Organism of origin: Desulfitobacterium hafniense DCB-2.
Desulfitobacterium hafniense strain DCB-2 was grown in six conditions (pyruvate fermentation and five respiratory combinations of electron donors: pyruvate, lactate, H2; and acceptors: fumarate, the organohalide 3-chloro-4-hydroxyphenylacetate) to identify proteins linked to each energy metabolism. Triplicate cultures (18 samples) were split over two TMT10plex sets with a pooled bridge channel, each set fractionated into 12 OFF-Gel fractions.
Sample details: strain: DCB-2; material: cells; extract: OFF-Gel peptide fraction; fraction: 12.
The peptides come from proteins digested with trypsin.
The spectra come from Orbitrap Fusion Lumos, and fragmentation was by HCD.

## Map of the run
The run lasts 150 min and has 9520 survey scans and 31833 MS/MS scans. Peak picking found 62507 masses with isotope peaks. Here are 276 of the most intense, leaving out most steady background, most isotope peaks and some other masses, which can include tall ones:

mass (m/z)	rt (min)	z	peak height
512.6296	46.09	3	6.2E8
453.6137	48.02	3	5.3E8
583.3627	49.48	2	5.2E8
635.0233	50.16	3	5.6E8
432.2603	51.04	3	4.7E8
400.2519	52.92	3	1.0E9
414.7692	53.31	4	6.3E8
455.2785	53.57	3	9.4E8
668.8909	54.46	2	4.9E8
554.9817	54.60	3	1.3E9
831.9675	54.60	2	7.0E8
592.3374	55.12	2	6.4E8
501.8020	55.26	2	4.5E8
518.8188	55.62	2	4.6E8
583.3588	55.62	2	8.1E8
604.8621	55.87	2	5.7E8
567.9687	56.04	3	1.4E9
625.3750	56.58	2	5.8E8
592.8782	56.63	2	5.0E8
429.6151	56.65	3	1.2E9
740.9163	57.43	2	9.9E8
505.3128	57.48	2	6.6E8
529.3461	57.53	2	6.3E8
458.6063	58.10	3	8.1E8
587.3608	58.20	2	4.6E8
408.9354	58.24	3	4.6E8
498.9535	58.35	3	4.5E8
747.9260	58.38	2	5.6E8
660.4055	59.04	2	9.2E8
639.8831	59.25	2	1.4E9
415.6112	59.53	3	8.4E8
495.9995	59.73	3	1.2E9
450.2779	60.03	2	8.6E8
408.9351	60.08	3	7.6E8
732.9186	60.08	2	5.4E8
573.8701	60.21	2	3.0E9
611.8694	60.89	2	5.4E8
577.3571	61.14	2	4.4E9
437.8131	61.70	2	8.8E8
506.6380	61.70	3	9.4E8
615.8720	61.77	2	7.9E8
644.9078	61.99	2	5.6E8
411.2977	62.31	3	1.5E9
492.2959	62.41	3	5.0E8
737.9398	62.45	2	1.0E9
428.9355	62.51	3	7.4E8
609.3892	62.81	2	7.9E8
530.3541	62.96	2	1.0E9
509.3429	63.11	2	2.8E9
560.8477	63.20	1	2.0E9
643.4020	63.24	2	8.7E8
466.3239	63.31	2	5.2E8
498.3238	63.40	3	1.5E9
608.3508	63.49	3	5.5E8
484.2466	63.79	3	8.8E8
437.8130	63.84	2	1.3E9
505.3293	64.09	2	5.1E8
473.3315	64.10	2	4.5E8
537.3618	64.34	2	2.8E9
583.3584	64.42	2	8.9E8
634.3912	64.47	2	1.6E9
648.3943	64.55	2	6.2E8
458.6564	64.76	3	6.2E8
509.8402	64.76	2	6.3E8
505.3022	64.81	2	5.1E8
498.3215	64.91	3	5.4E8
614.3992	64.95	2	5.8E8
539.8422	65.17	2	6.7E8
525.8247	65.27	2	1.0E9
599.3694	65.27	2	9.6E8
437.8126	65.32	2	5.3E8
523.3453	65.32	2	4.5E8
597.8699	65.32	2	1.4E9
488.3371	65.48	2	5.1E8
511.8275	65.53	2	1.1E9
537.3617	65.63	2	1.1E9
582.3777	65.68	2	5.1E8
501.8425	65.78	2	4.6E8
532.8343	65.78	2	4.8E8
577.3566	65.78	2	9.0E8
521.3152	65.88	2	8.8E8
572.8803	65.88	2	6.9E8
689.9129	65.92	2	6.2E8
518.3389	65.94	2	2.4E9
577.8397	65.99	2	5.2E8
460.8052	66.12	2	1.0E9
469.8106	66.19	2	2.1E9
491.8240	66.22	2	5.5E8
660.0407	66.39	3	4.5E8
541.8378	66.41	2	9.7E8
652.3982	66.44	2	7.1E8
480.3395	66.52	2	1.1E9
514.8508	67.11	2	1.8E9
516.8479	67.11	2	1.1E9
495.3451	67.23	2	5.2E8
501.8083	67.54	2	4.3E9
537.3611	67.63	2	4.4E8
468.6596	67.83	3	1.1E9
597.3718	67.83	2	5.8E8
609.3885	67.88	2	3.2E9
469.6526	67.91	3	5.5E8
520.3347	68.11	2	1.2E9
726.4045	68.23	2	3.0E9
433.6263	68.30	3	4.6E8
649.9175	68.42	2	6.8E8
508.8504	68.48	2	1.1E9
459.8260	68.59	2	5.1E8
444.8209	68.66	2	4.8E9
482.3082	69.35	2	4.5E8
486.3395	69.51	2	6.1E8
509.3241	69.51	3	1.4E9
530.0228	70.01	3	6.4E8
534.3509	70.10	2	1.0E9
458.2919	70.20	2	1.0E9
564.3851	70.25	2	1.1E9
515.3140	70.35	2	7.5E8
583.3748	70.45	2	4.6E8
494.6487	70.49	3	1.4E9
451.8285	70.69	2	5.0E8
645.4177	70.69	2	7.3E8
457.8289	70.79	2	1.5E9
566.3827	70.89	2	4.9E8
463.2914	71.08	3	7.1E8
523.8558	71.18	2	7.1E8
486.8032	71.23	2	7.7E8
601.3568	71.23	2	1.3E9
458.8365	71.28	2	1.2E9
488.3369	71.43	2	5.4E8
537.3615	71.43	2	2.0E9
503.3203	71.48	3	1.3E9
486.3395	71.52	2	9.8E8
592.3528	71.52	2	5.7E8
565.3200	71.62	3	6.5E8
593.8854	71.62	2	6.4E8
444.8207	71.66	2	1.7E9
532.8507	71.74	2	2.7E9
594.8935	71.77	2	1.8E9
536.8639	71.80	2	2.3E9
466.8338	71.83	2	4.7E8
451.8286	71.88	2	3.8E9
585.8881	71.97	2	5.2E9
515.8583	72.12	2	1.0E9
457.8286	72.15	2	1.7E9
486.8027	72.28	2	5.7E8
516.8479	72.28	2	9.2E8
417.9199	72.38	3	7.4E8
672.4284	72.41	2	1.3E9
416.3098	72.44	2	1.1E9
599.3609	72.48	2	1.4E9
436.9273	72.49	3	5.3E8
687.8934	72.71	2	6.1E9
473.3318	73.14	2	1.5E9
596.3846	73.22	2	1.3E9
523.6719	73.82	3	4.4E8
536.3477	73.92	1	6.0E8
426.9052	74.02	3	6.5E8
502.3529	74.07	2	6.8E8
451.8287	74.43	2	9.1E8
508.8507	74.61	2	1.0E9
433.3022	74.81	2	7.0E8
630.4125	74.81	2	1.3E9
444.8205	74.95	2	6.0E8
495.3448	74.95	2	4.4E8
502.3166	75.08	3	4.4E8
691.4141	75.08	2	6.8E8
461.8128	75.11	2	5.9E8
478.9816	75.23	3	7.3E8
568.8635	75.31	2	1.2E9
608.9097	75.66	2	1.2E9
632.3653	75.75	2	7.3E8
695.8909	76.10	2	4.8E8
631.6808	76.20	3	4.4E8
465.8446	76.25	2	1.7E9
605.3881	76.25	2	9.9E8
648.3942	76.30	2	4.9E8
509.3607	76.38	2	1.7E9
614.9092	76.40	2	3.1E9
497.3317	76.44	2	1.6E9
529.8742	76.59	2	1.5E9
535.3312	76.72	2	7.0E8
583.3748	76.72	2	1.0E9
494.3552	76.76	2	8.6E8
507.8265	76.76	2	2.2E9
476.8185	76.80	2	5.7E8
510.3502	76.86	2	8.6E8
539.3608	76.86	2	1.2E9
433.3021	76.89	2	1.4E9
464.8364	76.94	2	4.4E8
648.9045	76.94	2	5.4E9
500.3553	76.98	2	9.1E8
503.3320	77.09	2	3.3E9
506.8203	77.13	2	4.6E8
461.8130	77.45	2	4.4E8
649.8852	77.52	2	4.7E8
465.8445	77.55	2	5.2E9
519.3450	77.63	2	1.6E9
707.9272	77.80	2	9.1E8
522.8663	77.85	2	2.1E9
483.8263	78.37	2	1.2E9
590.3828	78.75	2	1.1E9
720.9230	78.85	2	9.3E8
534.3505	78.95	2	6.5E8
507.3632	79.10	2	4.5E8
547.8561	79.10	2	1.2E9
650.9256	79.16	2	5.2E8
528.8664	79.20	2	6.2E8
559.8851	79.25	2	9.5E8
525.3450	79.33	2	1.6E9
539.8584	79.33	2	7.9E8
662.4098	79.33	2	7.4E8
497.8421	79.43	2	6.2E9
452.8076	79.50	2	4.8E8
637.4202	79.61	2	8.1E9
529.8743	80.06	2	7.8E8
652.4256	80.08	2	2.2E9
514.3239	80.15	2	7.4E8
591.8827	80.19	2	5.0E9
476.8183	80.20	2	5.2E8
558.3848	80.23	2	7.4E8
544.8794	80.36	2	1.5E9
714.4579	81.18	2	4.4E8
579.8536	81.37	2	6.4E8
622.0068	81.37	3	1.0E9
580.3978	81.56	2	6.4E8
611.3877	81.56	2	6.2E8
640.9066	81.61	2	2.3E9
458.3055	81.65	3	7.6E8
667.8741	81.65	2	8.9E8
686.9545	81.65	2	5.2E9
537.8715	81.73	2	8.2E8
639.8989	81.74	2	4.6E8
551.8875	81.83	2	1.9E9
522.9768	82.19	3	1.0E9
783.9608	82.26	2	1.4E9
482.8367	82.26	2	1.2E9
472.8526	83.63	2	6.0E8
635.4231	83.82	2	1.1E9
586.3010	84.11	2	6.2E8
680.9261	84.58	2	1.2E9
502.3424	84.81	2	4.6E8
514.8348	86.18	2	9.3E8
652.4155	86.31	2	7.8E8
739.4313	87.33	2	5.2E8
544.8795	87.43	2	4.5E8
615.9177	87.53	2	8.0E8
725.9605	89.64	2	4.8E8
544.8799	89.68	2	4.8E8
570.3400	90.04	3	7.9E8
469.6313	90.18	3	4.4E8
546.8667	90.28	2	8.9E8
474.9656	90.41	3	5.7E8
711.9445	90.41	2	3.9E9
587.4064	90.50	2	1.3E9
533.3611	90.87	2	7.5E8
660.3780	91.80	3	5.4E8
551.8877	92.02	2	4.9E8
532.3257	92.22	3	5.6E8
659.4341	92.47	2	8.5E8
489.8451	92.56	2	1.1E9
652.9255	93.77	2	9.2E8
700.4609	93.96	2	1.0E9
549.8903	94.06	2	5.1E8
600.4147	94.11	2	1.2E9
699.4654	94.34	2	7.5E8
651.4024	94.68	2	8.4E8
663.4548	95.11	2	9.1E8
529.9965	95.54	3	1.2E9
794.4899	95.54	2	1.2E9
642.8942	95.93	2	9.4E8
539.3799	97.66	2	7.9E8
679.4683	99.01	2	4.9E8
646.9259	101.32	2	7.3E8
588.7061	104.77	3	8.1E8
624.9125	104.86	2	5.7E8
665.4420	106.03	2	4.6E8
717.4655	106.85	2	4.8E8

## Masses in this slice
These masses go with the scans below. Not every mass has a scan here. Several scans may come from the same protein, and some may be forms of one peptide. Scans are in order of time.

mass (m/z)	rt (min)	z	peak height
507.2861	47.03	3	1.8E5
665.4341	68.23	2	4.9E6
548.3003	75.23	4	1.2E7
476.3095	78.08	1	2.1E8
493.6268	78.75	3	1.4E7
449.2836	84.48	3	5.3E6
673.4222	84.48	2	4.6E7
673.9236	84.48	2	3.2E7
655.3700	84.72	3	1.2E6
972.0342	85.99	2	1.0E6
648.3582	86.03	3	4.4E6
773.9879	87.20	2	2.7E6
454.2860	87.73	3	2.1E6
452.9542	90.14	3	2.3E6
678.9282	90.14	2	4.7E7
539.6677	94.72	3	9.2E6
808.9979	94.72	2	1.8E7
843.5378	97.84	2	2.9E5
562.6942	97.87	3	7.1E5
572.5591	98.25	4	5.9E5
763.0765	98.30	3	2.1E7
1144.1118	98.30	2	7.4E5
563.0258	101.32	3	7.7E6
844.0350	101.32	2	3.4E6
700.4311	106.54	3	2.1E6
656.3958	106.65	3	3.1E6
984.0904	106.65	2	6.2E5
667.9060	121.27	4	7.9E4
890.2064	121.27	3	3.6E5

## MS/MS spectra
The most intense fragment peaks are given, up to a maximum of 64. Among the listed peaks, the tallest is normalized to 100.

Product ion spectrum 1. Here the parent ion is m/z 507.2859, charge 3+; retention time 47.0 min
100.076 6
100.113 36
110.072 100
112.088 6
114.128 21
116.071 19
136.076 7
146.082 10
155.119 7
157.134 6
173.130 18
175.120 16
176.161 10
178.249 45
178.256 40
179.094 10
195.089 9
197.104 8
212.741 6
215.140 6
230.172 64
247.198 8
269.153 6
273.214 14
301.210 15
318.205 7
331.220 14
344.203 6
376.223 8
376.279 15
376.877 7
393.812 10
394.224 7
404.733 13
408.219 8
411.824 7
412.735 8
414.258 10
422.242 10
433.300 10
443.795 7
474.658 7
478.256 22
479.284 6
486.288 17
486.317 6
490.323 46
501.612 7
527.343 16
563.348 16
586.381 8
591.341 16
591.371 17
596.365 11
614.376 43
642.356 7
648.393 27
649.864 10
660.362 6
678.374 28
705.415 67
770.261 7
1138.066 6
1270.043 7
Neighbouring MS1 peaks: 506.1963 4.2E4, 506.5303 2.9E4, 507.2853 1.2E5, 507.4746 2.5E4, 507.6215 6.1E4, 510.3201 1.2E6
Peptide: (tmt)-TM(ox)ISHGGTGGK(tmt) (0.99)
Ions assigned:
110.072 imm(H)
230.172 whole tag
331.220 b1+
344.203 y6-H2O++
376.279 y1+
408.219 b5++
412.735 y7-H2O++
414.258 b2-CH4SO+
433.300 y2+
478.256 b2+
490.323 y3+
501.612 precursor-NH3+++
527.343 b3-CH4SO+
563.348 a3+
591.341 b3+
591.371 y4+
614.376 b4-CH4SO+
648.393 y5+
660.362 b4-H2O+
678.374 b4+
705.415 y6+

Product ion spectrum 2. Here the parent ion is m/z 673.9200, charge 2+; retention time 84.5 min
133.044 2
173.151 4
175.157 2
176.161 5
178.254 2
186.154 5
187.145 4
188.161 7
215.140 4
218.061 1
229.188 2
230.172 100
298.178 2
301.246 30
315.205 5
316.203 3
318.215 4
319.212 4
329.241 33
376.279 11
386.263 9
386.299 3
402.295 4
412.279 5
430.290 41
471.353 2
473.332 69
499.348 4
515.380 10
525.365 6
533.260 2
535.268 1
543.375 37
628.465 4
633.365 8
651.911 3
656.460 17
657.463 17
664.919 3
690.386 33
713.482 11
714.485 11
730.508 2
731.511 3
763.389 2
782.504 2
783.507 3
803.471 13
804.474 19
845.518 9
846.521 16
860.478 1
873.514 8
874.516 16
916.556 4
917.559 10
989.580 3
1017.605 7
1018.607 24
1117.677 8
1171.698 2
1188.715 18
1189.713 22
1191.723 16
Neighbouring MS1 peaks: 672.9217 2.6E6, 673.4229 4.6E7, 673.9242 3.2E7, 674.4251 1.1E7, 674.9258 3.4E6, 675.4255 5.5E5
Peptide: (tmt)-VTLIGC(cam)PK(tmt) via the M+1 peak (0.90)
Ions assigned:
133.044 imm(C(cam))
187.145 int(TL-CO)
215.140 int(TL)
218.061 int(GC(cam))
230.172 whole tag
301.246 a1+
329.241 b1+
376.279 y1+
402.295 a2+
412.279 b2-H2O+
430.290 b2+
473.332 y2+
515.380 a3+
525.365 b3-H2O+
543.375 b3+
628.465 a4+
633.365 y3+
656.460 b4+
657.463 b4+ isotope
690.386 y4+
713.482 b5+
714.485 b5+ isotope
803.471 y5+
804.474 y5+ isotope
845.518 a6+
846.521 a6+ isotope
873.514 b6+
874.516 b6+ isotope
916.556 y6+
917.559 y6+ isotope
1017.605 y7+
1018.607 y7+ isotope

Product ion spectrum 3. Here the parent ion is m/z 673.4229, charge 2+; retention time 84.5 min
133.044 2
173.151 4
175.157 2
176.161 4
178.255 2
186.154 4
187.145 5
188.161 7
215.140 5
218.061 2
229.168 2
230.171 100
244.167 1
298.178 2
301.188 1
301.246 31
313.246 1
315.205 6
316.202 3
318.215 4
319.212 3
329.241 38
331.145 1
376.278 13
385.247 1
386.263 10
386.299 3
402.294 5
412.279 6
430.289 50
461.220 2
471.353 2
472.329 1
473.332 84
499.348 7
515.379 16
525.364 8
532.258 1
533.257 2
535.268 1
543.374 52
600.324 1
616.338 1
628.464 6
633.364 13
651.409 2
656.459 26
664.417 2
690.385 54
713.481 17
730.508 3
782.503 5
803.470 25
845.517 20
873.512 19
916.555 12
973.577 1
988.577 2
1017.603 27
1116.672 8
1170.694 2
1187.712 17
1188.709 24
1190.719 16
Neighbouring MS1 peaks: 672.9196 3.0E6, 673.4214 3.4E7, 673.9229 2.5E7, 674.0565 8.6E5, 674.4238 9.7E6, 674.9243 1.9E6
Peptide: (tmt)-VTLIGC(cam)PK(tmt) (0.99)
Ions assigned:
133.044 imm(C(cam))
187.145 int(TL-CO)
215.140 int(TL)
218.061 int(GC(cam))
230.171 whole tag
301.246 a1+
329.241 b1+
331.145 int(IGC(cam))
376.278 y1+
385.247 int(TLIG)
402.294 a2+
412.279 b2-H2O+
430.289 b2+
473.332 y2+
515.379 a3+
525.364 b3-H2O+
543.374 b3+
616.338 y3-NH3+
628.464 a4+
633.364 y3+
656.459 b4+
664.417 precursor-H2O++
690.385 y4+
713.481 b5+
803.470 y5+
845.517 a6+
873.512 b6+
916.555 y6+
1017.603 y7+

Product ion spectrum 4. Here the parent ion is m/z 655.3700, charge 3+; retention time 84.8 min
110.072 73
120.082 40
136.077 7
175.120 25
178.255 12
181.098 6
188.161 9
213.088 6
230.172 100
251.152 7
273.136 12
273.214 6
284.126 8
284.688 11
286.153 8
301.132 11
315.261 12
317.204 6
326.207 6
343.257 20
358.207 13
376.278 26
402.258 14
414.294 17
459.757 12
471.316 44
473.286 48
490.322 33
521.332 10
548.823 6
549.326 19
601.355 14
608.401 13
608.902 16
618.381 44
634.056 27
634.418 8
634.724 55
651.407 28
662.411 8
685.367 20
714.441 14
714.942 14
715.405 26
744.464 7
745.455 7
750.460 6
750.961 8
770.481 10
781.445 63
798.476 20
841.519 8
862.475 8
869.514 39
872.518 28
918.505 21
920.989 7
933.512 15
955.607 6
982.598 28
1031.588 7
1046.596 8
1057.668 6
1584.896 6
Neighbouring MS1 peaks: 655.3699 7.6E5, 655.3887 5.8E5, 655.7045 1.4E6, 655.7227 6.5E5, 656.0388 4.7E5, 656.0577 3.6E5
Peptide: (tmt)-LAGPM(ox)FALHYQNK(tmt) (0.99)
Ions assigned:
110.072 imm(H)
120.082 imm(F)
136.077 imm(Y)
230.172 whole tag
251.152 int(LH)
273.136 int(HY-CO)
301.132 int(HY)
315.261 a1+
343.257 b1+
376.278 y1+
414.294 b2+
459.757 y5++
471.316 b3+
490.322 y2+
601.355 y3-NH3+
618.381 y3+
651.407 b5-CH4SO+
715.405 b5+
781.445 y4+
798.476 b6-CH4SO+
862.475 b6+
869.514 b7-CH4SO+
918.505 y5+
933.512 b7+
982.598 b8-CH4SO+
1031.588 y6+
1046.596 b8+

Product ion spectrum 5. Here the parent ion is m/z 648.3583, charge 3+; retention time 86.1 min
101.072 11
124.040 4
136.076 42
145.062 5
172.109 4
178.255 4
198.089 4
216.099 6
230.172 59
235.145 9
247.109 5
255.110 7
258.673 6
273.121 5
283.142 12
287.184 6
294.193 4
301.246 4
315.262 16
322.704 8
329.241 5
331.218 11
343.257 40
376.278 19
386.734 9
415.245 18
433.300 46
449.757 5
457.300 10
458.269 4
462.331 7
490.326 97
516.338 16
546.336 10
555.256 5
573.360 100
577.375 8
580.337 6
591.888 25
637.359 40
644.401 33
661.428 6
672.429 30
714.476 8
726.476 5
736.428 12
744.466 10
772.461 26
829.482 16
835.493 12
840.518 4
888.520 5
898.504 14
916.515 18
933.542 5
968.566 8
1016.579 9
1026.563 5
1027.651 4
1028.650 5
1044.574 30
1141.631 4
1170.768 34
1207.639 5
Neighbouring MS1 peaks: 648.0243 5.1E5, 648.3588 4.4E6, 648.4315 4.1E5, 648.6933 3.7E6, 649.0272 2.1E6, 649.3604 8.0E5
Peptide: (tmt)-IFPGQGSQYVGM(ox)GK(tmt) (0.99)
Ions assigned:
101.072 imm(Q)
136.076 imm(Y)
145.062 int(GS)
198.089 int(SQ-H2O)
216.099 int(SQ)
230.172 whole tag
255.110 int(QGS-H2O)
273.121 int(QGS)
283.142 int(PGQ)
315.262 a1+
343.257 b1+
376.278 y1+
433.300 y2+
462.331 a2+
490.326 b2+
516.338 y3-CH4SO+
555.256 int(PGQGSQ)
573.360 y4-CH4SO+
580.337 y3+
637.359 y4+
644.401 b4+
672.429 y5-CH4SO+
736.428 y5+
744.466 a5+
772.461 b5+
829.482 b6+
835.493 y6-CH4SO+
888.520 a7+
898.504 b7-H2O+
916.515 b7+
1016.579 a8+
1026.563 b8-H2O+
1044.574 b8+
1207.639 b9+

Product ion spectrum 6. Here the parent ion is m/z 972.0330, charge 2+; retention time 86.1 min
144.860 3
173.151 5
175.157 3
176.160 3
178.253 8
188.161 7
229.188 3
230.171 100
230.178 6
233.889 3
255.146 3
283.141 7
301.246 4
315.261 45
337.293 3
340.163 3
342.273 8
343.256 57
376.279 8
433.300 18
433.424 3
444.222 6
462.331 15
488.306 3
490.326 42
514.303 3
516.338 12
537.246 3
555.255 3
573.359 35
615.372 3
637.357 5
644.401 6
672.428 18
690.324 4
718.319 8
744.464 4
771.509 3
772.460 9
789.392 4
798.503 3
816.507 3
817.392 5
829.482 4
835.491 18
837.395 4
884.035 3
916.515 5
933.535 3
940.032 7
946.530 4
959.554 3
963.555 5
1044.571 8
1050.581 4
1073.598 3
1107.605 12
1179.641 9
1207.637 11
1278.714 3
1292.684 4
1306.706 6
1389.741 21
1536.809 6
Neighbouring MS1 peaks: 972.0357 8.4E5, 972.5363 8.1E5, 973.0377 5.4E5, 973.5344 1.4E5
Same neutral mass as scan 5, at another charge and at about the same time. The peaks in common include scan 5's b5+, b6+, b7+, b8+, b9+, y1+, y2+ and y4+.
Peptide: (tmt)-IFPGQGSQYVGM(ox)GK(tmt) (0.99)
Ions assigned:
230.171 whole tag
283.141 int(PGQ)
315.261 a1+
340.163 int(PGQG)
343.256 b1+
376.279 y1+
433.300 y2+
462.331 a2+
490.326 b2+
516.338 y3-CH4SO+
555.255 int(PGQGSQ)
573.359 y4-CH4SO+
637.357 y4+
644.401 b4+
672.428 y5-CH4SO+
744.464 a5+
772.460 b5+
829.482 b6+
835.491 y6-CH4SO+
916.515 b7+
940.032 precursor-CH4SO++
963.555 y7-CH4SO+
1044.571 b8+
1050.581 y8-CH4SO+
1107.605 y9-CH4SO+
1179.641 a9+
1207.637 b9+
1278.714 a10+
1292.684 y11-CH4SO+
1306.706 b10+
1389.741 y12-CH4SO+
1536.809 y13-CH4SO+

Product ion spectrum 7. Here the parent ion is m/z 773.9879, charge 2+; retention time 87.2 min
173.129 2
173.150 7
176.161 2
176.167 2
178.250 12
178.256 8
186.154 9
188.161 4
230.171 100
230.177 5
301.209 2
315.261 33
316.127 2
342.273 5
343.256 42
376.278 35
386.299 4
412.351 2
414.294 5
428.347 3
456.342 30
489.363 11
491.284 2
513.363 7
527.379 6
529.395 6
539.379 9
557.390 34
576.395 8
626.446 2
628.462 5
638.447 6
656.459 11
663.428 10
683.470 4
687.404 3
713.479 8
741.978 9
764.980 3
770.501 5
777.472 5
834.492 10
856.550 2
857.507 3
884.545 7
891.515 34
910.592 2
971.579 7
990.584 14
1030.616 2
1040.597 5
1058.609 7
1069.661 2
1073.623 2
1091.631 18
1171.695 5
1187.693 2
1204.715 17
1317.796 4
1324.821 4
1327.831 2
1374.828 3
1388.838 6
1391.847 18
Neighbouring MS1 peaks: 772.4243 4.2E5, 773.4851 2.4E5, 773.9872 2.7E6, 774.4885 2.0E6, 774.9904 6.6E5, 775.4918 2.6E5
Peptide: (tmt)-ILTVGGNSSIK(tmt) (0.99)
Ions assigned:
230.171 whole tag
315.261 a1+
316.127 int(GGNS)
343.256 b1+
376.278 y1+
428.347 a2+
456.342 b2+
489.363 y2+
529.395 a3+
539.379 b3-H2O+
557.390 b3+
576.395 y3+
628.462 a4+
638.447 b4-H2O+
656.459 b4+
663.428 y4+
713.479 b5+
764.980 precursor-H2O++
770.501 b6+
777.472 y5+
834.492 y6+
856.550 a7+
884.545 b7+
891.515 y7+
971.579 b8+
990.584 y8+
1030.616 a9+
1040.597 b9-H2O+
1058.609 b9+
1073.623 y9-H2O+
1091.631 y9+
1171.695 b10+
1187.693 y10-NH3+
1204.715 y10+

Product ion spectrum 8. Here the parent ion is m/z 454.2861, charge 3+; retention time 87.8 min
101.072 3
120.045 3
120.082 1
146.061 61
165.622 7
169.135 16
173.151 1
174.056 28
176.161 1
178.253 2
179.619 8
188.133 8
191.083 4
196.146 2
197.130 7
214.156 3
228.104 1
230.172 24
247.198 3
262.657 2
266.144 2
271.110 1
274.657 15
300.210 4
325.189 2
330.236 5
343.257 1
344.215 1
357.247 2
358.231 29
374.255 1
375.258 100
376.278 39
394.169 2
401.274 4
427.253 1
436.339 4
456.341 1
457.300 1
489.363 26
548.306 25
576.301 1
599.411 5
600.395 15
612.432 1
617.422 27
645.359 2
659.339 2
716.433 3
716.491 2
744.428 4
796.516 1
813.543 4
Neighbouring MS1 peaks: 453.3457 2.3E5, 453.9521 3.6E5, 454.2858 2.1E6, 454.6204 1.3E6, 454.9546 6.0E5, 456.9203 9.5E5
Peptide: (tmt)-QW(kyn)PVQIK(tmt) (0.90)
Ions assigned:
101.072 imm(Q)
230.172 whole tag
325.189 int(PVQ)
330.236 a1+
358.231 b1+
376.278 y1+
489.363 y2+
548.306 b2+
599.411 y3-H2O+
600.395 y3-NH3+
617.422 y3+
645.359 b3+
716.433 a4+
716.491 y4+
744.428 b4+
796.516 y5-NH3+
813.543 y5+

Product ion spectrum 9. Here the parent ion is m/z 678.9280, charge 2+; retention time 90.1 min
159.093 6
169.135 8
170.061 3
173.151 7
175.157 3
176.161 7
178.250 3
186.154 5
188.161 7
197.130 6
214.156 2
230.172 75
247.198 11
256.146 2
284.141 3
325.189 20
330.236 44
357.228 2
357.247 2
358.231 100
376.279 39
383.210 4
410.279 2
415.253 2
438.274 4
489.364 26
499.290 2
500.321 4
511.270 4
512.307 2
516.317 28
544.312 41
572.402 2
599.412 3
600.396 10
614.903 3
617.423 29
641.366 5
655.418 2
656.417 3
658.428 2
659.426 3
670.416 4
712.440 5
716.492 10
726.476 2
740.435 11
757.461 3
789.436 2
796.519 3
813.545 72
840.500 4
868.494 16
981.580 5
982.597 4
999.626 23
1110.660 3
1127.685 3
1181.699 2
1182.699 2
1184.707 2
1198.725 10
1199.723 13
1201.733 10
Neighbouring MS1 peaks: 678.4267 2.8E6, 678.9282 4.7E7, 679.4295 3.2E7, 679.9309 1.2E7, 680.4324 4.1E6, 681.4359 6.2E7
Relative to scan 8, the neutral mass is about 4.00 Da lighter. The peaks in common include scan 8's b1+, y1+, y2+, y3+, y4+ and y5+. Moved by the same mass: scan 8's b2+ to 544.312, b3+ to 641.366, b4+ to 740.435.
Peptide: (tmt)-QWPVQIK(tmt) (0.99)
Ions assigned:
159.093 imm(W)
169.135 int(PV-CO)
197.130 int(PV)
230.172 whole tag
256.146 int(WP-CO)
284.141 int(WP)
325.189 int(PVQ)
330.236 a1+
358.231 b1+
376.279 y1+
383.210 int(WPV)
438.274 int(PVQI)
489.364 y2+
500.321 y6++
511.270 int(WPVQ)
516.317 a2+
544.312 b2+
599.412 y3-H2O+
600.396 y3-NH3+
617.423 y3+
641.366 b3+
670.416 precursor-NH3++
712.440 a4+
716.492 y4+
740.435 b4+
796.519 y5-NH3+
813.545 y5+
840.500 a5+
868.494 b5+
981.580 b6+
982.597 y6-NH3+
999.626 y6+

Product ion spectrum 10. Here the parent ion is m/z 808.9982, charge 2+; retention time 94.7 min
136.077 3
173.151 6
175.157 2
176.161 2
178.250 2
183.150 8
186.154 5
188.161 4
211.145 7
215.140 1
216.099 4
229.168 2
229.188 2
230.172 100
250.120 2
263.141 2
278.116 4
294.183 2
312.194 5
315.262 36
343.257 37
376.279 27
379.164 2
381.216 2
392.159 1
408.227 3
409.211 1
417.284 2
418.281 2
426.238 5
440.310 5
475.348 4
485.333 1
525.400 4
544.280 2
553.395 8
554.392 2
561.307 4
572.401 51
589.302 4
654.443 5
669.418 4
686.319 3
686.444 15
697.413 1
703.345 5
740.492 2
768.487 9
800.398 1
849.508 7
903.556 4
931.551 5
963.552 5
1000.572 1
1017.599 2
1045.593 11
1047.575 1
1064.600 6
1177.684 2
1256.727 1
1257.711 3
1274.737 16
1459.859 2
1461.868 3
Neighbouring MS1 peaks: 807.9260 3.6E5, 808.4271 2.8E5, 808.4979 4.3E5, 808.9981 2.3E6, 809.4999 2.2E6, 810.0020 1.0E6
Peptide: (tmt)-LPLTNYNPVK(tmt) (0.99)
Ions assigned:
136.077 imm(Y)
183.150 int(PL-CO)
211.145 int(PL)
215.140 int(LT)
216.099 int(TN)
230.172 whole tag
250.120 int(NY-CO)
278.116 int(NY)
294.183 int(PLT-H2O)
312.194 int(PLT)
315.262 a1+
343.257 b1+
376.279 y1+
379.164 int(TNY)
392.159 int(NYN)
426.238 int(PLTN)
440.310 b2+
475.348 y2+
525.400 a3+
553.395 b3+
554.392 y3-H2O+
572.401 y3+
589.302 int(PLTNY)
654.443 b4+
669.418 y4-NH3+
686.444 y4+
703.345 int(PLTNYN)
740.492 a5+
768.487 b5+
849.508 y5+
903.556 a6+
931.551 b6+
963.552 y6+
1017.599 a7+
1045.593 b7+
1047.575 y7-NH3+
1064.600 y7+
1177.684 y8+
1256.727 y9-H2O+
1257.711 y9-NH3+
1274.737 y9+

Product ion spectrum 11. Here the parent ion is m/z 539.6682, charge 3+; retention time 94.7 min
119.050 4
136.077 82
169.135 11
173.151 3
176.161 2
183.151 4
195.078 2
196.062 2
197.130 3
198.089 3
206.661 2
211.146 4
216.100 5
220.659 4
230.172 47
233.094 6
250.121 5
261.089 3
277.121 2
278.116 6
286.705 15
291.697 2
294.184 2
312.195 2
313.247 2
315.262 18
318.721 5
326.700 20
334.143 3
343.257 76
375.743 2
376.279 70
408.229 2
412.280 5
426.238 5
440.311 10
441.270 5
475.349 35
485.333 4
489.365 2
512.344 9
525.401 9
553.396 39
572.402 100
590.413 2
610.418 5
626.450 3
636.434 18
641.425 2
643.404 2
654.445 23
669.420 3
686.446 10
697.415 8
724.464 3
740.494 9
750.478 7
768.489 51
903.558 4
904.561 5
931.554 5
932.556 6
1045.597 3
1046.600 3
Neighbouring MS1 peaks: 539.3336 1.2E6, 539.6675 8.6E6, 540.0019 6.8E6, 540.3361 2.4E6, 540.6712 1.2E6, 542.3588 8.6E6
The same neutral mass as scan 10, in a different charge state and at about the same time. Recurring here: scan 10's b4+, b5+, b6+, b7+, y1+, y2+, y3+ and y4+.
Peptide: (tmt)-LPLTNYNPVK(tmt) (0.99)
Ions assigned:
136.077 imm(Y)
169.135 int(PV-CO)
183.151 int(PL-CO)
197.130 int(PV)
198.089 int(TN-H2O)
211.146 int(PL)
216.100 int(TN)
230.172 whole tag
250.121 int(NY-CO)
278.116 int(NY)
286.705 y3++
294.184 int(PLT-H2O)
312.195 int(PLT)
315.262 a1+
343.257 b1+
376.279 y1+
426.238 int(PLTN)
440.311 b2+
475.349 y2+
525.401 a3+
553.396 b3+
572.402 y3+
626.450 a4+
636.434 b4-H2O+
654.445 b4+
669.420 y4-NH3+
686.446 y4+
740.494 a5+
750.478 b5-H2O+
768.489 b5+
903.558 a6+
904.561 a6+ isotope
931.554 b6+
932.556 b6+ isotope
1045.597 b7+
1046.600 y7-H2O+

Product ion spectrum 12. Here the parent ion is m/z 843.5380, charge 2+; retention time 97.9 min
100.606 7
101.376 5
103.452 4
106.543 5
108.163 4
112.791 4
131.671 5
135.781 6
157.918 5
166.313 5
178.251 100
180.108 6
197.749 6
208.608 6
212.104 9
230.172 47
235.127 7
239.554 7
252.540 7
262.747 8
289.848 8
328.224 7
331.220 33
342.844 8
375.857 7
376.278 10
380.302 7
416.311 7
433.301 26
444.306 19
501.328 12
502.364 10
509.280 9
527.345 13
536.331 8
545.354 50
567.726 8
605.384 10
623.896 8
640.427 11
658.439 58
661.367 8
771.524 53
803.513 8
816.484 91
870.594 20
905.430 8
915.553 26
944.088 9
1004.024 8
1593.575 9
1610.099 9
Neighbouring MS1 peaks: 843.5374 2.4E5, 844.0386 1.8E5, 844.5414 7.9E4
Peptide: (tmt)-TITLIVPNTAGK(tmt) (0.99)
Ions assigned:
212.104 int(PN)
230.172 whole tag
328.224 int(ITL)
331.220 b1+
376.278 y1+
416.311 a2+
433.301 y2+
444.306 b2+
527.345 b3-H2O+
545.354 b3+
605.384 y4+
640.427 b4-H2O+
658.439 b4+
771.524 b5+
816.484 y6+
870.594 b6+
915.553 y7+

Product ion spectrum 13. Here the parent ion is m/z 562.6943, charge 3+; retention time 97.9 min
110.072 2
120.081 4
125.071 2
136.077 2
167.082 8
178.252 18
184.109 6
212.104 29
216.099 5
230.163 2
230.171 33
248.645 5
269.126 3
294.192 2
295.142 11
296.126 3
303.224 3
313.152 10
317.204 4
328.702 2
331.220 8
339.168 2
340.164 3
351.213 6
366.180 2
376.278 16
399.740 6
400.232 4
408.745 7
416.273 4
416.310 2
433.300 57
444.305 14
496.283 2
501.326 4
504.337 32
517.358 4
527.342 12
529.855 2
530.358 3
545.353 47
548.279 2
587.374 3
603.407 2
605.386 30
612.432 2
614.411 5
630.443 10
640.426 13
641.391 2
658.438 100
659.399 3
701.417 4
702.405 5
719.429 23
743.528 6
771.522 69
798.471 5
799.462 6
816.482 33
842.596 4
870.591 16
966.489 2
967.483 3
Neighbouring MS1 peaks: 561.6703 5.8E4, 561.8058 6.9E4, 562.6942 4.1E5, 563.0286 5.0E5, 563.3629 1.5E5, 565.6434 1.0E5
Same neutral mass as scan 12, at another charge and at about the same time. The peaks in common include scan 12's b3+, b4+, b5+, b6+, y1+, y2+, y4+ and y6+.
Peptide: (tmt)-TITLIVPNTAGK(tmt) (0.99)
Ions assigned:
184.109 int(PN-CO)
212.104 int(PN)
216.099 int(NT)
230.171 whole tag
294.192 y4-H2O++
295.142 int(PNT-H2O)
303.224 a1+
313.152 int(PNT)
331.220 b1+
351.213 y5-H2O++
376.278 y1+
399.740 y6-H2O++
400.232 y6-NH3++
408.745 y6++
416.273 y2-NH3+
416.310 a2+
433.300 y2+
444.305 b2+
504.337 y3+
517.358 a3+
527.342 b3-H2O+
545.353 b3+
587.374 y4-H2O+
605.386 y4+
630.443 a4+
640.426 b4-H2O+
658.438 b4+
701.417 y5-H2O+
702.405 y5-NH3+
719.429 y5+
743.528 a5+
771.522 b5+
798.471 y6-H2O+
799.462 y6-NH3+
816.482 y6+
842.596 a6+
870.591 b6+

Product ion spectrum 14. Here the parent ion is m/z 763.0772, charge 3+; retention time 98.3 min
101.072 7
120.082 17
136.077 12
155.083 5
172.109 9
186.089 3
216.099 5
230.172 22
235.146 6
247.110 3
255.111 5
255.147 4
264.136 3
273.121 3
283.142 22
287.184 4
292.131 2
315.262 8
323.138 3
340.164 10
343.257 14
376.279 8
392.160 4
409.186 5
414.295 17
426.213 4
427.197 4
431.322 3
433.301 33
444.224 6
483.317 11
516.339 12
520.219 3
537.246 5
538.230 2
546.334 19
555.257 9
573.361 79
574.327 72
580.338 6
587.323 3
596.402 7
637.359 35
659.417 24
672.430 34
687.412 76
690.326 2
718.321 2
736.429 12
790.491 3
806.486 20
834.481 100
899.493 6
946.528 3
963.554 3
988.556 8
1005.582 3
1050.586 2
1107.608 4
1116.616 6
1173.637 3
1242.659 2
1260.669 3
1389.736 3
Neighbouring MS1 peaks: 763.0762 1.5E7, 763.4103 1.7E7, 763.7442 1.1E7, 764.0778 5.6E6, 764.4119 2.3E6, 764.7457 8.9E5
Compared with scan 5, the neutral mass is about 344.16 Da heavier. Shared peaks include scan 5's b1+, y1+, y2+, y3+, y4+ and y5+. Moved by the same mass: that scan's b2+ to 834.481 (b5+ here), b4+ to 988.556 (b7+ here), b5+ to 1116.616 (b8+ here), b6+ to 1173.637 (b9+ here), b7+ to 1260.669 (b10+ here).
Peptide: (tmt)-IAC(cam)IFPGQGSQYVGM(ox)GK(tmt) (0.99)
Ions assigned:
101.072 imm(Q)
120.082 imm(F)
136.077 imm(Y)
155.083 int(PG)
186.089 int(GQ)
216.099 int(SQ)
230.172 whole tag
255.111 int(QGS-H2O)
264.136 int(QY-CO)
273.121 int(QGS)
283.142 int(PGQ)
292.131 int(QY)
315.262 a1+
340.164 int(PGQG)
343.257 b1+
376.279 y1+
414.295 b2+
427.197 int(PGQGS)
433.301 y2+
516.339 y3-CH4SO+
546.334 a3+
555.257 int(PGQGSQ)
573.361 y4-CH4SO+
574.327 b3+
580.338 y3+
637.359 y4+
659.417 a4+
672.430 y5-CH4SO+
687.412 b4+
736.429 y5+
806.486 a5+
834.481 b5+
899.493 y6+
963.554 y7-CH4SO+
988.556 b7+
1050.586 y8-CH4SO+
1107.608 y9-CH4SO+
1116.616 b8+
1173.637 b9+
1242.659 b10-H2O+
1260.669 b10+
1389.736 y12-CH4SO+

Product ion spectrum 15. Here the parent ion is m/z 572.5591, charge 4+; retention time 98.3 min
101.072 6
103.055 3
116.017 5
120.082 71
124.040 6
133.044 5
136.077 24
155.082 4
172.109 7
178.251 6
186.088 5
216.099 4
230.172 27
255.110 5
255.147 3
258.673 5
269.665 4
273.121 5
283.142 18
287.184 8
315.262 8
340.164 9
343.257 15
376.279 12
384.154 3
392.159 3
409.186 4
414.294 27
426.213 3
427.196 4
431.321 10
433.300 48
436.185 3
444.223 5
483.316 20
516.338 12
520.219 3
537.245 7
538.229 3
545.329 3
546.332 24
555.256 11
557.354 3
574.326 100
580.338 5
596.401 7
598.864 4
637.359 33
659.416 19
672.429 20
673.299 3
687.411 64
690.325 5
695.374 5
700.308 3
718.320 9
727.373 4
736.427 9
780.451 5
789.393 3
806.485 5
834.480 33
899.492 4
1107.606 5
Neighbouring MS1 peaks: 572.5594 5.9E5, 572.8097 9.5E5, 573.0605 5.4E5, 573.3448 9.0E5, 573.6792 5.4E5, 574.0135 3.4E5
The same neutral mass as scan 14, at another charge and at about the same time. Recurring here: that scan's b4+, b5+, y1+, y2+, y3+, y4+, y5+ and y6+.
Peptide: (tmt)-IAC(cam)IFPGQGSQYVGM(ox)GK(tmt) (0.99)
Ions assigned:
101.072 imm(Q)
120.082 imm(F)
133.044 imm(C(cam))
136.077 imm(Y)
155.082 int(PG)
186.088 int(GQ)
216.099 int(SQ)
230.172 whole tag
255.110 int(QGS-H2O)
273.121 int(QGS)
283.142 int(PGQ)
315.262 a1+
340.164 int(PGQG)
343.257 b1+
376.279 y1+
414.294 b2+
427.196 int(PGQGS)
433.300 y2+
436.185 int(GSQY)
516.338 y3-CH4SO+
546.332 a3+
555.256 int(PGQGSQ)
574.326 b3+
580.338 y3+
637.359 y4+
659.416 a4+
672.429 y5-CH4SO+
687.411 b4+
695.374 y12-CH4SO++
727.373 y12++
736.427 y5+
806.485 a5+
834.480 b5+
899.492 y6+
1107.606 y9-CH4SO+

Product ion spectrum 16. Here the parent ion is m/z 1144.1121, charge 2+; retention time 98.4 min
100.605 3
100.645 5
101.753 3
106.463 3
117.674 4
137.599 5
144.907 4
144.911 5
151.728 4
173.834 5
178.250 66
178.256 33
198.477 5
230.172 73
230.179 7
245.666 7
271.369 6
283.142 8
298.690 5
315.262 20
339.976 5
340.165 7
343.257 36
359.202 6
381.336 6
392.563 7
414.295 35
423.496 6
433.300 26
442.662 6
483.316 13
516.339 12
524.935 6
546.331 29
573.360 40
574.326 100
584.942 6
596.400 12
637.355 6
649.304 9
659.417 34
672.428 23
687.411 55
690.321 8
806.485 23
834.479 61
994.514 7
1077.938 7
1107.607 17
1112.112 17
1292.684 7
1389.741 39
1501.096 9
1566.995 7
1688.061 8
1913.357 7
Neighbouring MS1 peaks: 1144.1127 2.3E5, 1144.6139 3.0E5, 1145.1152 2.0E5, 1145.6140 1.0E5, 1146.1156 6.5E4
Same neutral mass as scan 14, in a different charge state and at about the same time. Shared peaks include scan 14's b1+, b2+, b3+, b4+, b5+, y2+ and y4+.
Peptide: (tmt)-IAC(cam)IFPGQGSQYVGM(ox)GK(tmt) (0.90)
Ions assigned:
230.172 whole tag
283.142 int(PGQ)
315.262 a1+
340.165 int(PGQG)
343.257 b1+
414.295 b2+
433.300 y2+
516.339 y3-CH4SO+
546.331 a3+
573.360 y4-CH4SO+
574.326 b3+
637.355 y4+
659.417 a4+
672.428 y5-CH4SO+
687.411 b4+
806.485 a5+
834.479 b5+
1107.607 y9-CH4SO+
1112.112 precursor-CH4SO++
1292.684 y11-CH4SO+
1389.741 y12-CH4SO+

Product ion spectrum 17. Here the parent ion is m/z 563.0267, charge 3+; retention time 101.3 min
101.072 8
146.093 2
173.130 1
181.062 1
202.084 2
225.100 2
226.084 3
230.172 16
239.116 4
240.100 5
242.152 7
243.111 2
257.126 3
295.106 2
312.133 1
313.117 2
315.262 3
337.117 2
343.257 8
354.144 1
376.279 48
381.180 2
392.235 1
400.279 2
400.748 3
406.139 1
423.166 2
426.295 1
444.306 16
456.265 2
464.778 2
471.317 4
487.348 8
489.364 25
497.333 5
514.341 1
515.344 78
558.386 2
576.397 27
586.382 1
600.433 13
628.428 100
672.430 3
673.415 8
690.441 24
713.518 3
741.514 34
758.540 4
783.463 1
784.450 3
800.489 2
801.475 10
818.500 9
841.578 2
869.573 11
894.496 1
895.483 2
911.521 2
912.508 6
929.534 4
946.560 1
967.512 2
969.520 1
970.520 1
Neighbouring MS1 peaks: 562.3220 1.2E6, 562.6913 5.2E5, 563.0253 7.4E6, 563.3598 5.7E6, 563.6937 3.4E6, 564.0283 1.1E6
Peptide: (tmt)-LTAILQQNSLK(tmt) (0.99)
Ions assigned:
101.072 imm(Q)
202.084 int(NS)
230.172 whole tag
242.152 int(LQ)
243.111 int(QN)
257.126 int(QQ)
315.262 a1+
343.257 b1+
376.279 y1+
400.748 y5-H2O++
426.295 b2-H2O+
444.306 b2+
464.778 y6-H2O++
487.348 a3+
489.364 y2+
497.333 b3-H2O+
515.344 b3+
558.386 y3-H2O+
576.397 y3+
600.433 a4+
628.428 b4+
672.430 y4-H2O+
673.415 y4-NH3+
690.441 y4+
713.518 a5+
741.514 b5+
800.489 y5-H2O+
801.475 y5-NH3+
818.500 y5+
841.578 a6+
869.573 b6+
929.534 y6-NH3+
946.560 y6+

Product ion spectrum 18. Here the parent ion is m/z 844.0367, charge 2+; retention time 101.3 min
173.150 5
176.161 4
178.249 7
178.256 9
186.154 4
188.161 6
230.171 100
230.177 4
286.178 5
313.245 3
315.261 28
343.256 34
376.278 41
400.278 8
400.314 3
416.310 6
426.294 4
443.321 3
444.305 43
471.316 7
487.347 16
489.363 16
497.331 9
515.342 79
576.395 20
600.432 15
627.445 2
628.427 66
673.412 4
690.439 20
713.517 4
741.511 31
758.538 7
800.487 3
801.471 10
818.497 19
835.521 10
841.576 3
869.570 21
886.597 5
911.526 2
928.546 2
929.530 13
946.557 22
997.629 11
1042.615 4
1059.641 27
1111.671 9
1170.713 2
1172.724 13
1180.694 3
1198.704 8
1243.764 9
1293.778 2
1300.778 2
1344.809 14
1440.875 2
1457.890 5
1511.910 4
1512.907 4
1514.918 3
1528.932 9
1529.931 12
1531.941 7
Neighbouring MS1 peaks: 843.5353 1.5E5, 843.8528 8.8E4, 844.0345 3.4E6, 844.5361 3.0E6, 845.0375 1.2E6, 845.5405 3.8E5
The same neutral mass as scan 17, at another charge and at about the same time. Shared peaks include scan 17's b5+, b6+, y1+, y2+, y3+, y4+, y5+ and y6+.
Peptide: (tmt)-LTAILQQNSLK(tmt) (0.99)
Ions assigned:
230.171 whole tag
286.178 int(TAI)
315.261 a1+
343.256 b1+
376.278 y1+
416.310 a2+
426.294 b2-H2O+
444.305 b2+
487.347 a3+
489.363 y2+
497.331 b3-H2O+
515.342 b3+
576.395 y3+
600.432 a4+
628.427 b4+
673.412 y4-NH3+
690.439 y4+
713.517 a5+
741.511 b5+
800.487 y5-H2O+
801.471 y5-NH3+
818.497 y5+
835.521 precursor-NH3++
841.576 a6+
869.570 b6+
928.546 y6-H2O+
929.530 y6-NH3+
946.557 y6+
997.629 b7+
1042.615 y7-NH3+
1059.641 y7+
1111.671 b8+
1170.713 a9+
1172.724 y8+
1180.694 b9-H2O+
1198.704 b9+
1243.764 y9+
1293.778 b10-H2O+
1344.809 y10+

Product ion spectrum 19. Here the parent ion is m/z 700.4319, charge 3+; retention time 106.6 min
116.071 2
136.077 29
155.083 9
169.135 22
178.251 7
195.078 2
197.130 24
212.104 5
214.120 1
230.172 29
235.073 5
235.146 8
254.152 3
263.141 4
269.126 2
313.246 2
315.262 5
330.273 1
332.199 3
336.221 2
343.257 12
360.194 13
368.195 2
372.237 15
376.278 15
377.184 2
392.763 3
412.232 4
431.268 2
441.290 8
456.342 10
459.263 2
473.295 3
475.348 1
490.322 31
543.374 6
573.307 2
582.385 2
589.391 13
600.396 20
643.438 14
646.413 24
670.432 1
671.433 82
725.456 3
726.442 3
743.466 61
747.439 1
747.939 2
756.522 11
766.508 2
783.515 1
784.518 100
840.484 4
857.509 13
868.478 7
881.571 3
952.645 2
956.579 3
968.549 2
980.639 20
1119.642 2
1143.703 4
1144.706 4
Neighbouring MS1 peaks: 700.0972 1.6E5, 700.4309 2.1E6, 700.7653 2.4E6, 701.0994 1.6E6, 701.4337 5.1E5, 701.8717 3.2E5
Peptide: (tmt)-IISGAIPVYVNPGVNK(tmt) (0.99)
Ions assigned:
136.077 imm(Y)
155.083 int(PG)
169.135 int(PV-CO)
197.130 int(PV)
212.104 int(NP)
214.120 int(VN)
230.172 whole tag
235.146 int(VY-CO)
254.152 int(PGV)
263.141 int(VY)
269.126 int(NPG)
315.262 a1+
343.257 b1+
360.194 int(PVY)
368.195 int(VNPG)
372.237 y5++
376.278 y1+
377.184 int(YVN)
456.342 b2+
459.263 int(PVYV)
473.295 y2-NH3+
490.322 y2+
543.374 b3+
573.307 int(PVYVN)
582.385 b4-H2O+
589.391 y3+
600.396 b4+
643.438 a5+
646.413 y4+
671.433 b5+
726.442 y5-NH3+
743.466 y5+
756.522 a6+
766.508 b6-H2O+
784.518 b6+
840.484 y6-NH3+
857.509 y6+
881.571 b7+
952.645 a8+
956.579 y7+
980.639 b8+
1119.642 y8+
1143.703 b9+
1144.706 b9+ isotope

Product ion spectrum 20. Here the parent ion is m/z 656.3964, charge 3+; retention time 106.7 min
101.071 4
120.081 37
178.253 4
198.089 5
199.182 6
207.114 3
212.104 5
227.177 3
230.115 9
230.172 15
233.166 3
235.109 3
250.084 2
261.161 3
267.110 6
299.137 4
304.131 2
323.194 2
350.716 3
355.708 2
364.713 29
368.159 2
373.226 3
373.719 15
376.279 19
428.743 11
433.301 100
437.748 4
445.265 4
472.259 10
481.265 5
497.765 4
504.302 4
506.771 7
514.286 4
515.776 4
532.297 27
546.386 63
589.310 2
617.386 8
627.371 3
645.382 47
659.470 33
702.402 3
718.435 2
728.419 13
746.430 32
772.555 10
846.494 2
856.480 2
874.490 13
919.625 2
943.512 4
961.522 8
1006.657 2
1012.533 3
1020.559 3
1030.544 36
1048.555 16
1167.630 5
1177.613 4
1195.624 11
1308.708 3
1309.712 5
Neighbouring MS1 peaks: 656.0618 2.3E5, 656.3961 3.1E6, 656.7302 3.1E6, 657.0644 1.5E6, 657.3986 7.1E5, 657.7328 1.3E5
Peptide: (tmt)-TGGSLTQSSFLLIGK(tmt) (0.99)
Ions assigned:
101.071 imm(Q)
120.081 imm(F)
199.182 int(LL-CO)
207.114 int(SF-CO)
212.104 int(TQ-H2O)
227.177 int(LL)
230.115 int(TQ)
230.172 whole tag
233.166 int(FL-CO)
235.109 int(SF)
261.161 int(FL)
376.279 y1+
433.301 y2+
445.265 b3+
504.302 a4+
514.286 b4-H2O+
532.297 b4+
546.386 y3+
617.386 a5+
627.371 b5-H2O+
645.382 b5+
659.470 y4+
718.435 a6+
728.419 b6-H2O+
746.430 b6+
772.555 y5+
846.494 a7+
856.480 b7-H2O+
874.490 b7+
919.625 y6+
943.512 b8-H2O+
961.522 b8+
1006.657 y7+
1020.559 a9+
1030.544 b9-H2O+
1048.555 b9+
1167.630 a10+
1177.613 b10-H2O+
1195.624 b10+
1308.708 b11+
1309.712 b11+ isotope

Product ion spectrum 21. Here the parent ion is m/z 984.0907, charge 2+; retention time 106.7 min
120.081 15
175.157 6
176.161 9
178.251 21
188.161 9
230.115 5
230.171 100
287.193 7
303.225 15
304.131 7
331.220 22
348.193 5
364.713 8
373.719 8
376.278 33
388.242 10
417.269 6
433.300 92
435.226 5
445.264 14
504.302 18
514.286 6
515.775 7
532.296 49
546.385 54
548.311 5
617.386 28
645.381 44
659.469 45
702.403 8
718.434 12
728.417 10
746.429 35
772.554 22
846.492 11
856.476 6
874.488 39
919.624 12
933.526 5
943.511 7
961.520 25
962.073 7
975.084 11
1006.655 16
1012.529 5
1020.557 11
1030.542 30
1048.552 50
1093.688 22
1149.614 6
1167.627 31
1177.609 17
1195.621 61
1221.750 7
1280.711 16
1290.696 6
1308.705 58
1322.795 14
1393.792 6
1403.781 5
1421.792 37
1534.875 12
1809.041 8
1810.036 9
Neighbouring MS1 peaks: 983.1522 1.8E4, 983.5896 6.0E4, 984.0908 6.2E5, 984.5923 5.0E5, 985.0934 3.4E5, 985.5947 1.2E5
Same neutral mass as scan 20, at another charge and at about the same time. The peaks in common include that scan's b11+, y1+, y2+, y3+, y4+, y5+, y6+ and y7+.
Peptide: (tmt)-TGGSLTQSSFLLIGK(tmt) (0.99)
Ions assigned:
120.081 imm(F)
230.115 int(TQ)
230.171 whole tag
303.225 a1+
331.220 b1+
348.193 int(SFL)
376.278 y1+
388.242 b2+
417.269 a3+
433.300 y2+
435.226 int(SSFL)
445.264 b3+
504.302 a4+
514.286 b4-H2O+
532.296 b4+
546.385 y3+
617.386 a5+
645.381 b5+
659.469 y4+
718.434 a6+
728.417 b6-H2O+
746.429 b6+
772.554 y5+
846.492 a7+
856.476 b7-H2O+
874.488 b7+
919.624 y6+
933.526 a8+
943.511 b8-H2O+
961.520 b8+
975.084 precursor-H2O++
1006.655 y7+
1020.557 a9+
1030.542 b9-H2O+
1048.552 b9+
1093.688 y8+
1167.627 a10+
1177.609 b10-H2O+
1195.621 b10+
1221.750 y9+
1280.711 a11+
1290.696 b11-H2O+
1308.705 b11+
1322.795 y10+
1393.792 a12+
1403.781 b12-H2O+
1421.792 b12+
1534.875 b13+

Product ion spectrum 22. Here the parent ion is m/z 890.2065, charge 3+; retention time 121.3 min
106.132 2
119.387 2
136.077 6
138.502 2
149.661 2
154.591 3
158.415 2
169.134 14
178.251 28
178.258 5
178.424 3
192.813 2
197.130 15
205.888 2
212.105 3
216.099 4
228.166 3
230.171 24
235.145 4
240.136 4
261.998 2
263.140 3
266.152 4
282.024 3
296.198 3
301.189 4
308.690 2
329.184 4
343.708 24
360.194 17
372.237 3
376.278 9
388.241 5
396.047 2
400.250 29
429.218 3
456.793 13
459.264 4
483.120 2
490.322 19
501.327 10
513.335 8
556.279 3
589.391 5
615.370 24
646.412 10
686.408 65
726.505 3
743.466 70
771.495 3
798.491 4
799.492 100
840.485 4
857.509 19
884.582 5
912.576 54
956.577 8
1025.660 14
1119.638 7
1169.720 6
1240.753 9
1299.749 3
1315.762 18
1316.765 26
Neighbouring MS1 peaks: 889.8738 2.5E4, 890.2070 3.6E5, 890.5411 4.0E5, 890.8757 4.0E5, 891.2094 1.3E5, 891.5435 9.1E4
Relative to scan 19, the neutral mass is about 569.32 Da heavier. The peaks in common include that scan's y2+, y3+, y4+, y5+, y5++, y6+, y7+ and y8+. Shifted by that mass: that scan's b1+ to 912.576 (b7+ here), b2+ to 1025.660 (b8+ here), b4+ to 1169.720 (b10+ here), b5+ to 1240.753 (b11+ here).
Peptide: (tmt)-SAINALIISGAIPVYVNPGVNK(tmt) (0.99)
Ions assigned:
136.077 imm(Y)
169.134 int(PV-CO)
197.130 int(PV)
212.105 int(NP)
216.099 int(SGA)
230.171 whole tag
235.145 int(VY-CO)
263.140 int(VY)
329.184 int(ISGA)
360.194 int(PVY)
372.237 y5++
376.278 y1+
388.241 b2+
459.264 int(PVYV)
490.322 y2+
501.327 b3+
589.391 y3+
615.370 b4+
646.412 y4+
686.408 b5+
743.466 y5+
771.495 a6+
799.492 b6+
840.485 y6-NH3+
857.509 y6+
884.582 a7+
912.576 b7+
956.577 y7+
1025.660 b8+
1119.638 y8+
1169.720 b10+
1240.753 b11+
1315.762 y10+
1316.765 y10+ isotope

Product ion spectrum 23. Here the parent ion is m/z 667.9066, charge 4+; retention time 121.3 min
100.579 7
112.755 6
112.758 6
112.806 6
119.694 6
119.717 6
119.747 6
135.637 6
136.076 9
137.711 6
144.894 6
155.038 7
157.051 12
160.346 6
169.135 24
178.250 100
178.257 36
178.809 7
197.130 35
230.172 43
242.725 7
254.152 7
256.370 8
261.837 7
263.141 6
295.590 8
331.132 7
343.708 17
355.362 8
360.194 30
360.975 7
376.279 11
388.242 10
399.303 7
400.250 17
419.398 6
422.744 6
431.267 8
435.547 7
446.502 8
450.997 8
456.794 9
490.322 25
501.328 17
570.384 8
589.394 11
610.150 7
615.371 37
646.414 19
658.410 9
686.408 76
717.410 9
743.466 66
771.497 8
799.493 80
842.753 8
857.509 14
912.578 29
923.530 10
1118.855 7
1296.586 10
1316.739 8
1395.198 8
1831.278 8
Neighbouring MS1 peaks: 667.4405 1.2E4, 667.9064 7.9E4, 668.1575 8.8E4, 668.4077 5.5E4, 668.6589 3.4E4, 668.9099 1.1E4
The same neutral mass as scan 22, in a different charge state and at about the same time. The peaks in common include that scan's b6+, b7+, y1+, y2+, y3+, y4+, y5+ and y6+.
Peptide: (tmt)-SAINALIISGAIPVYVNPGVNK(tmt) (0.99)
Ions assigned:
136.076 imm(Y)
230.172 whole tag
254.152 int(PGV)
360.194 int(PVY)
376.279 y1+
388.242 b2+
490.322 y2+
501.328 b3+
589.394 y3+
615.371 b4+
646.414 y4+
658.410 a5+
686.408 b5+
743.466 y5+
771.497 a6+
799.493 b6+
857.509 y6+
912.578 b7+

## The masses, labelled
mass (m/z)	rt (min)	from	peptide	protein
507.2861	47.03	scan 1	(tmt)-TM(ox)ISHGGTGGK(tmt)	Peptidase M24 (B8FQF3)
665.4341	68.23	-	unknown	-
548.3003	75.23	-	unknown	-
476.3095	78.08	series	probably a PEG-type polymer or detergent, in a series with steps of C2H4O	-
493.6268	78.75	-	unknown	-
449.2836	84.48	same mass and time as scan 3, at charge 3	(tmt)-VTLIGC(cam)PK(tmt)	4Fe-4S ferredoxin iron-sulfur binding domain protein (B8FVV4)
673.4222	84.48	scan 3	(tmt)-VTLIGC(cam)PK(tmt)	4Fe-4S ferredoxin iron-sulfur binding domain protein (B8FVV4)
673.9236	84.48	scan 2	(tmt)-VTLIGC(cam)PK(tmt) via the M+1 peak	4Fe-4S ferredoxin iron-sulfur binding domain protein (B8FVV4)
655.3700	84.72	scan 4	(tmt)-LAGPM(ox)FALHYQNK(tmt)	Peptidase M24 (B8FQF3)
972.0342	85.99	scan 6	(tmt)-IFPGQGSQYVGM(ox)GK(tmt)	Malonyl CoA-acyl carrier protein transacylase (B8FRS4)
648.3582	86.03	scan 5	(tmt)-IFPGQGSQYVGM(ox)GK(tmt)	Malonyl CoA-acyl carrier protein transacylase (B8FRS4)
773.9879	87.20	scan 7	(tmt)-ILTVGGNSSIK(tmt)	Tripartite tricarboxylate transporter family receptor (B8FRW0)
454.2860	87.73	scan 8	(tmt)-QW(kyn)PVQIK(tmt)	4Fe-4S ferredoxin iron-sulfur binding domain protein (B8FVV4)
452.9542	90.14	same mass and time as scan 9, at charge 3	(tmt)-QWPVQIK(tmt)	4Fe-4S ferredoxin iron-sulfur binding domain protein (B8FVV4)
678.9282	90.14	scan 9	(tmt)-QWPVQIK(tmt)	4Fe-4S ferredoxin iron-sulfur binding domain protein (B8FVV4)
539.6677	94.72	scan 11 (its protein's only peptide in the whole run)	(tmt)-LPLTNYNPVK(tmt)	Uncharacterized protein (B8FVI8) (rests on one peptide)
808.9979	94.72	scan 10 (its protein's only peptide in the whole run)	(tmt)-LPLTNYNPVK(tmt)	Uncharacterized protein (B8FVI8) (rests on one peptide)
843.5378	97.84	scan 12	(tmt)-TITLIVPNTAGK(tmt)	Tripartite tricarboxylate transporter family receptor (B8FRW0)
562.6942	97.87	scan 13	(tmt)-TITLIVPNTAGK(tmt)	Tripartite tricarboxylate transporter family receptor (B8FRW0)
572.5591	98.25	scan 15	(tmt)-IAC(cam)IFPGQGSQYVGM(ox)GK(tmt)	Malonyl CoA-acyl carrier protein transacylase (B8FRS4)
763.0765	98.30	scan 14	(tmt)-IAC(cam)IFPGQGSQYVGM(ox)GK(tmt)	Malonyl CoA-acyl carrier protein transacylase (B8FRS4)
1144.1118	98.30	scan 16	(tmt)-IAC(cam)IFPGQGSQYVGM(ox)GK(tmt)	Malonyl CoA-acyl carrier protein transacylase (B8FRS4)
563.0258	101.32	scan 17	(tmt)-LTAILQQNSLK(tmt)	4Fe-4S ferredoxin iron-sulfur binding domain protein (B8FVV4)
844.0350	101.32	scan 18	(tmt)-LTAILQQNSLK(tmt)	4Fe-4S ferredoxin iron-sulfur binding domain protein (B8FVV4)
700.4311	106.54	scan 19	(tmt)-IISGAIPVYVNPGVNK(tmt)	Orn/Lys/Arg decarboxylase major region (B8FZG6)
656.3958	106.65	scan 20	(tmt)-TGGSLTQSSFLLIGK(tmt)	Orn/Lys/Arg decarboxylase major region (B8FZG6)
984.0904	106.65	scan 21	(tmt)-TGGSLTQSSFLLIGK(tmt)	Orn/Lys/Arg decarboxylase major region (B8FZG6)
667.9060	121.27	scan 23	(tmt)-SAINALIISGAIPVYVNPGVNK(tmt)	Orn/Lys/Arg decarboxylase major region (B8FZG6)
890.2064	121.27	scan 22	(tmt)-SAINALIISGAIPVYVNPGVNK(tmt)	Orn/Lys/Arg decarboxylase major region (B8FZG6)

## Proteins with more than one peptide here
- Scans 1 and 4: 2 peptides of Peptidase M24 (Dhaf_1797, B8FQF3). These scans cover residues 74-84 and 228-240 of its 391 residues.
- Scans 2, 3, 8, 9, 17 and 18: 3 peptides of 4Fe-4S ferredoxin iron-sulfur binding domain protein (Dhaf_0675, B8FVV4). These scans cover residues 129-135, 172-179 and 189-199 of its 249 residues.
- Scans 5, 6, 14, 15 and 16: 2 peptides of Malonyl CoA-acyl carrier protein transacylase (Dhaf_3818, B8FRS4). These scans cover residues 4-20 of its 313 residues.
- Scans 7, 12 and 13: 2 peptides of Tripartite tricarboxylate transporter family receptor (Dhaf_2061, B8FRW0). These scans cover residues 45-56 and 143-153 of its 348 residues.
- Scans 19, 20, 21, 22 and 23: 3 peptides of Orn/Lys/Arg decarboxylase major region (Dhaf_0181, B8FZG6). These scans cover residues 119-140 and 229-243 of its 483 residues.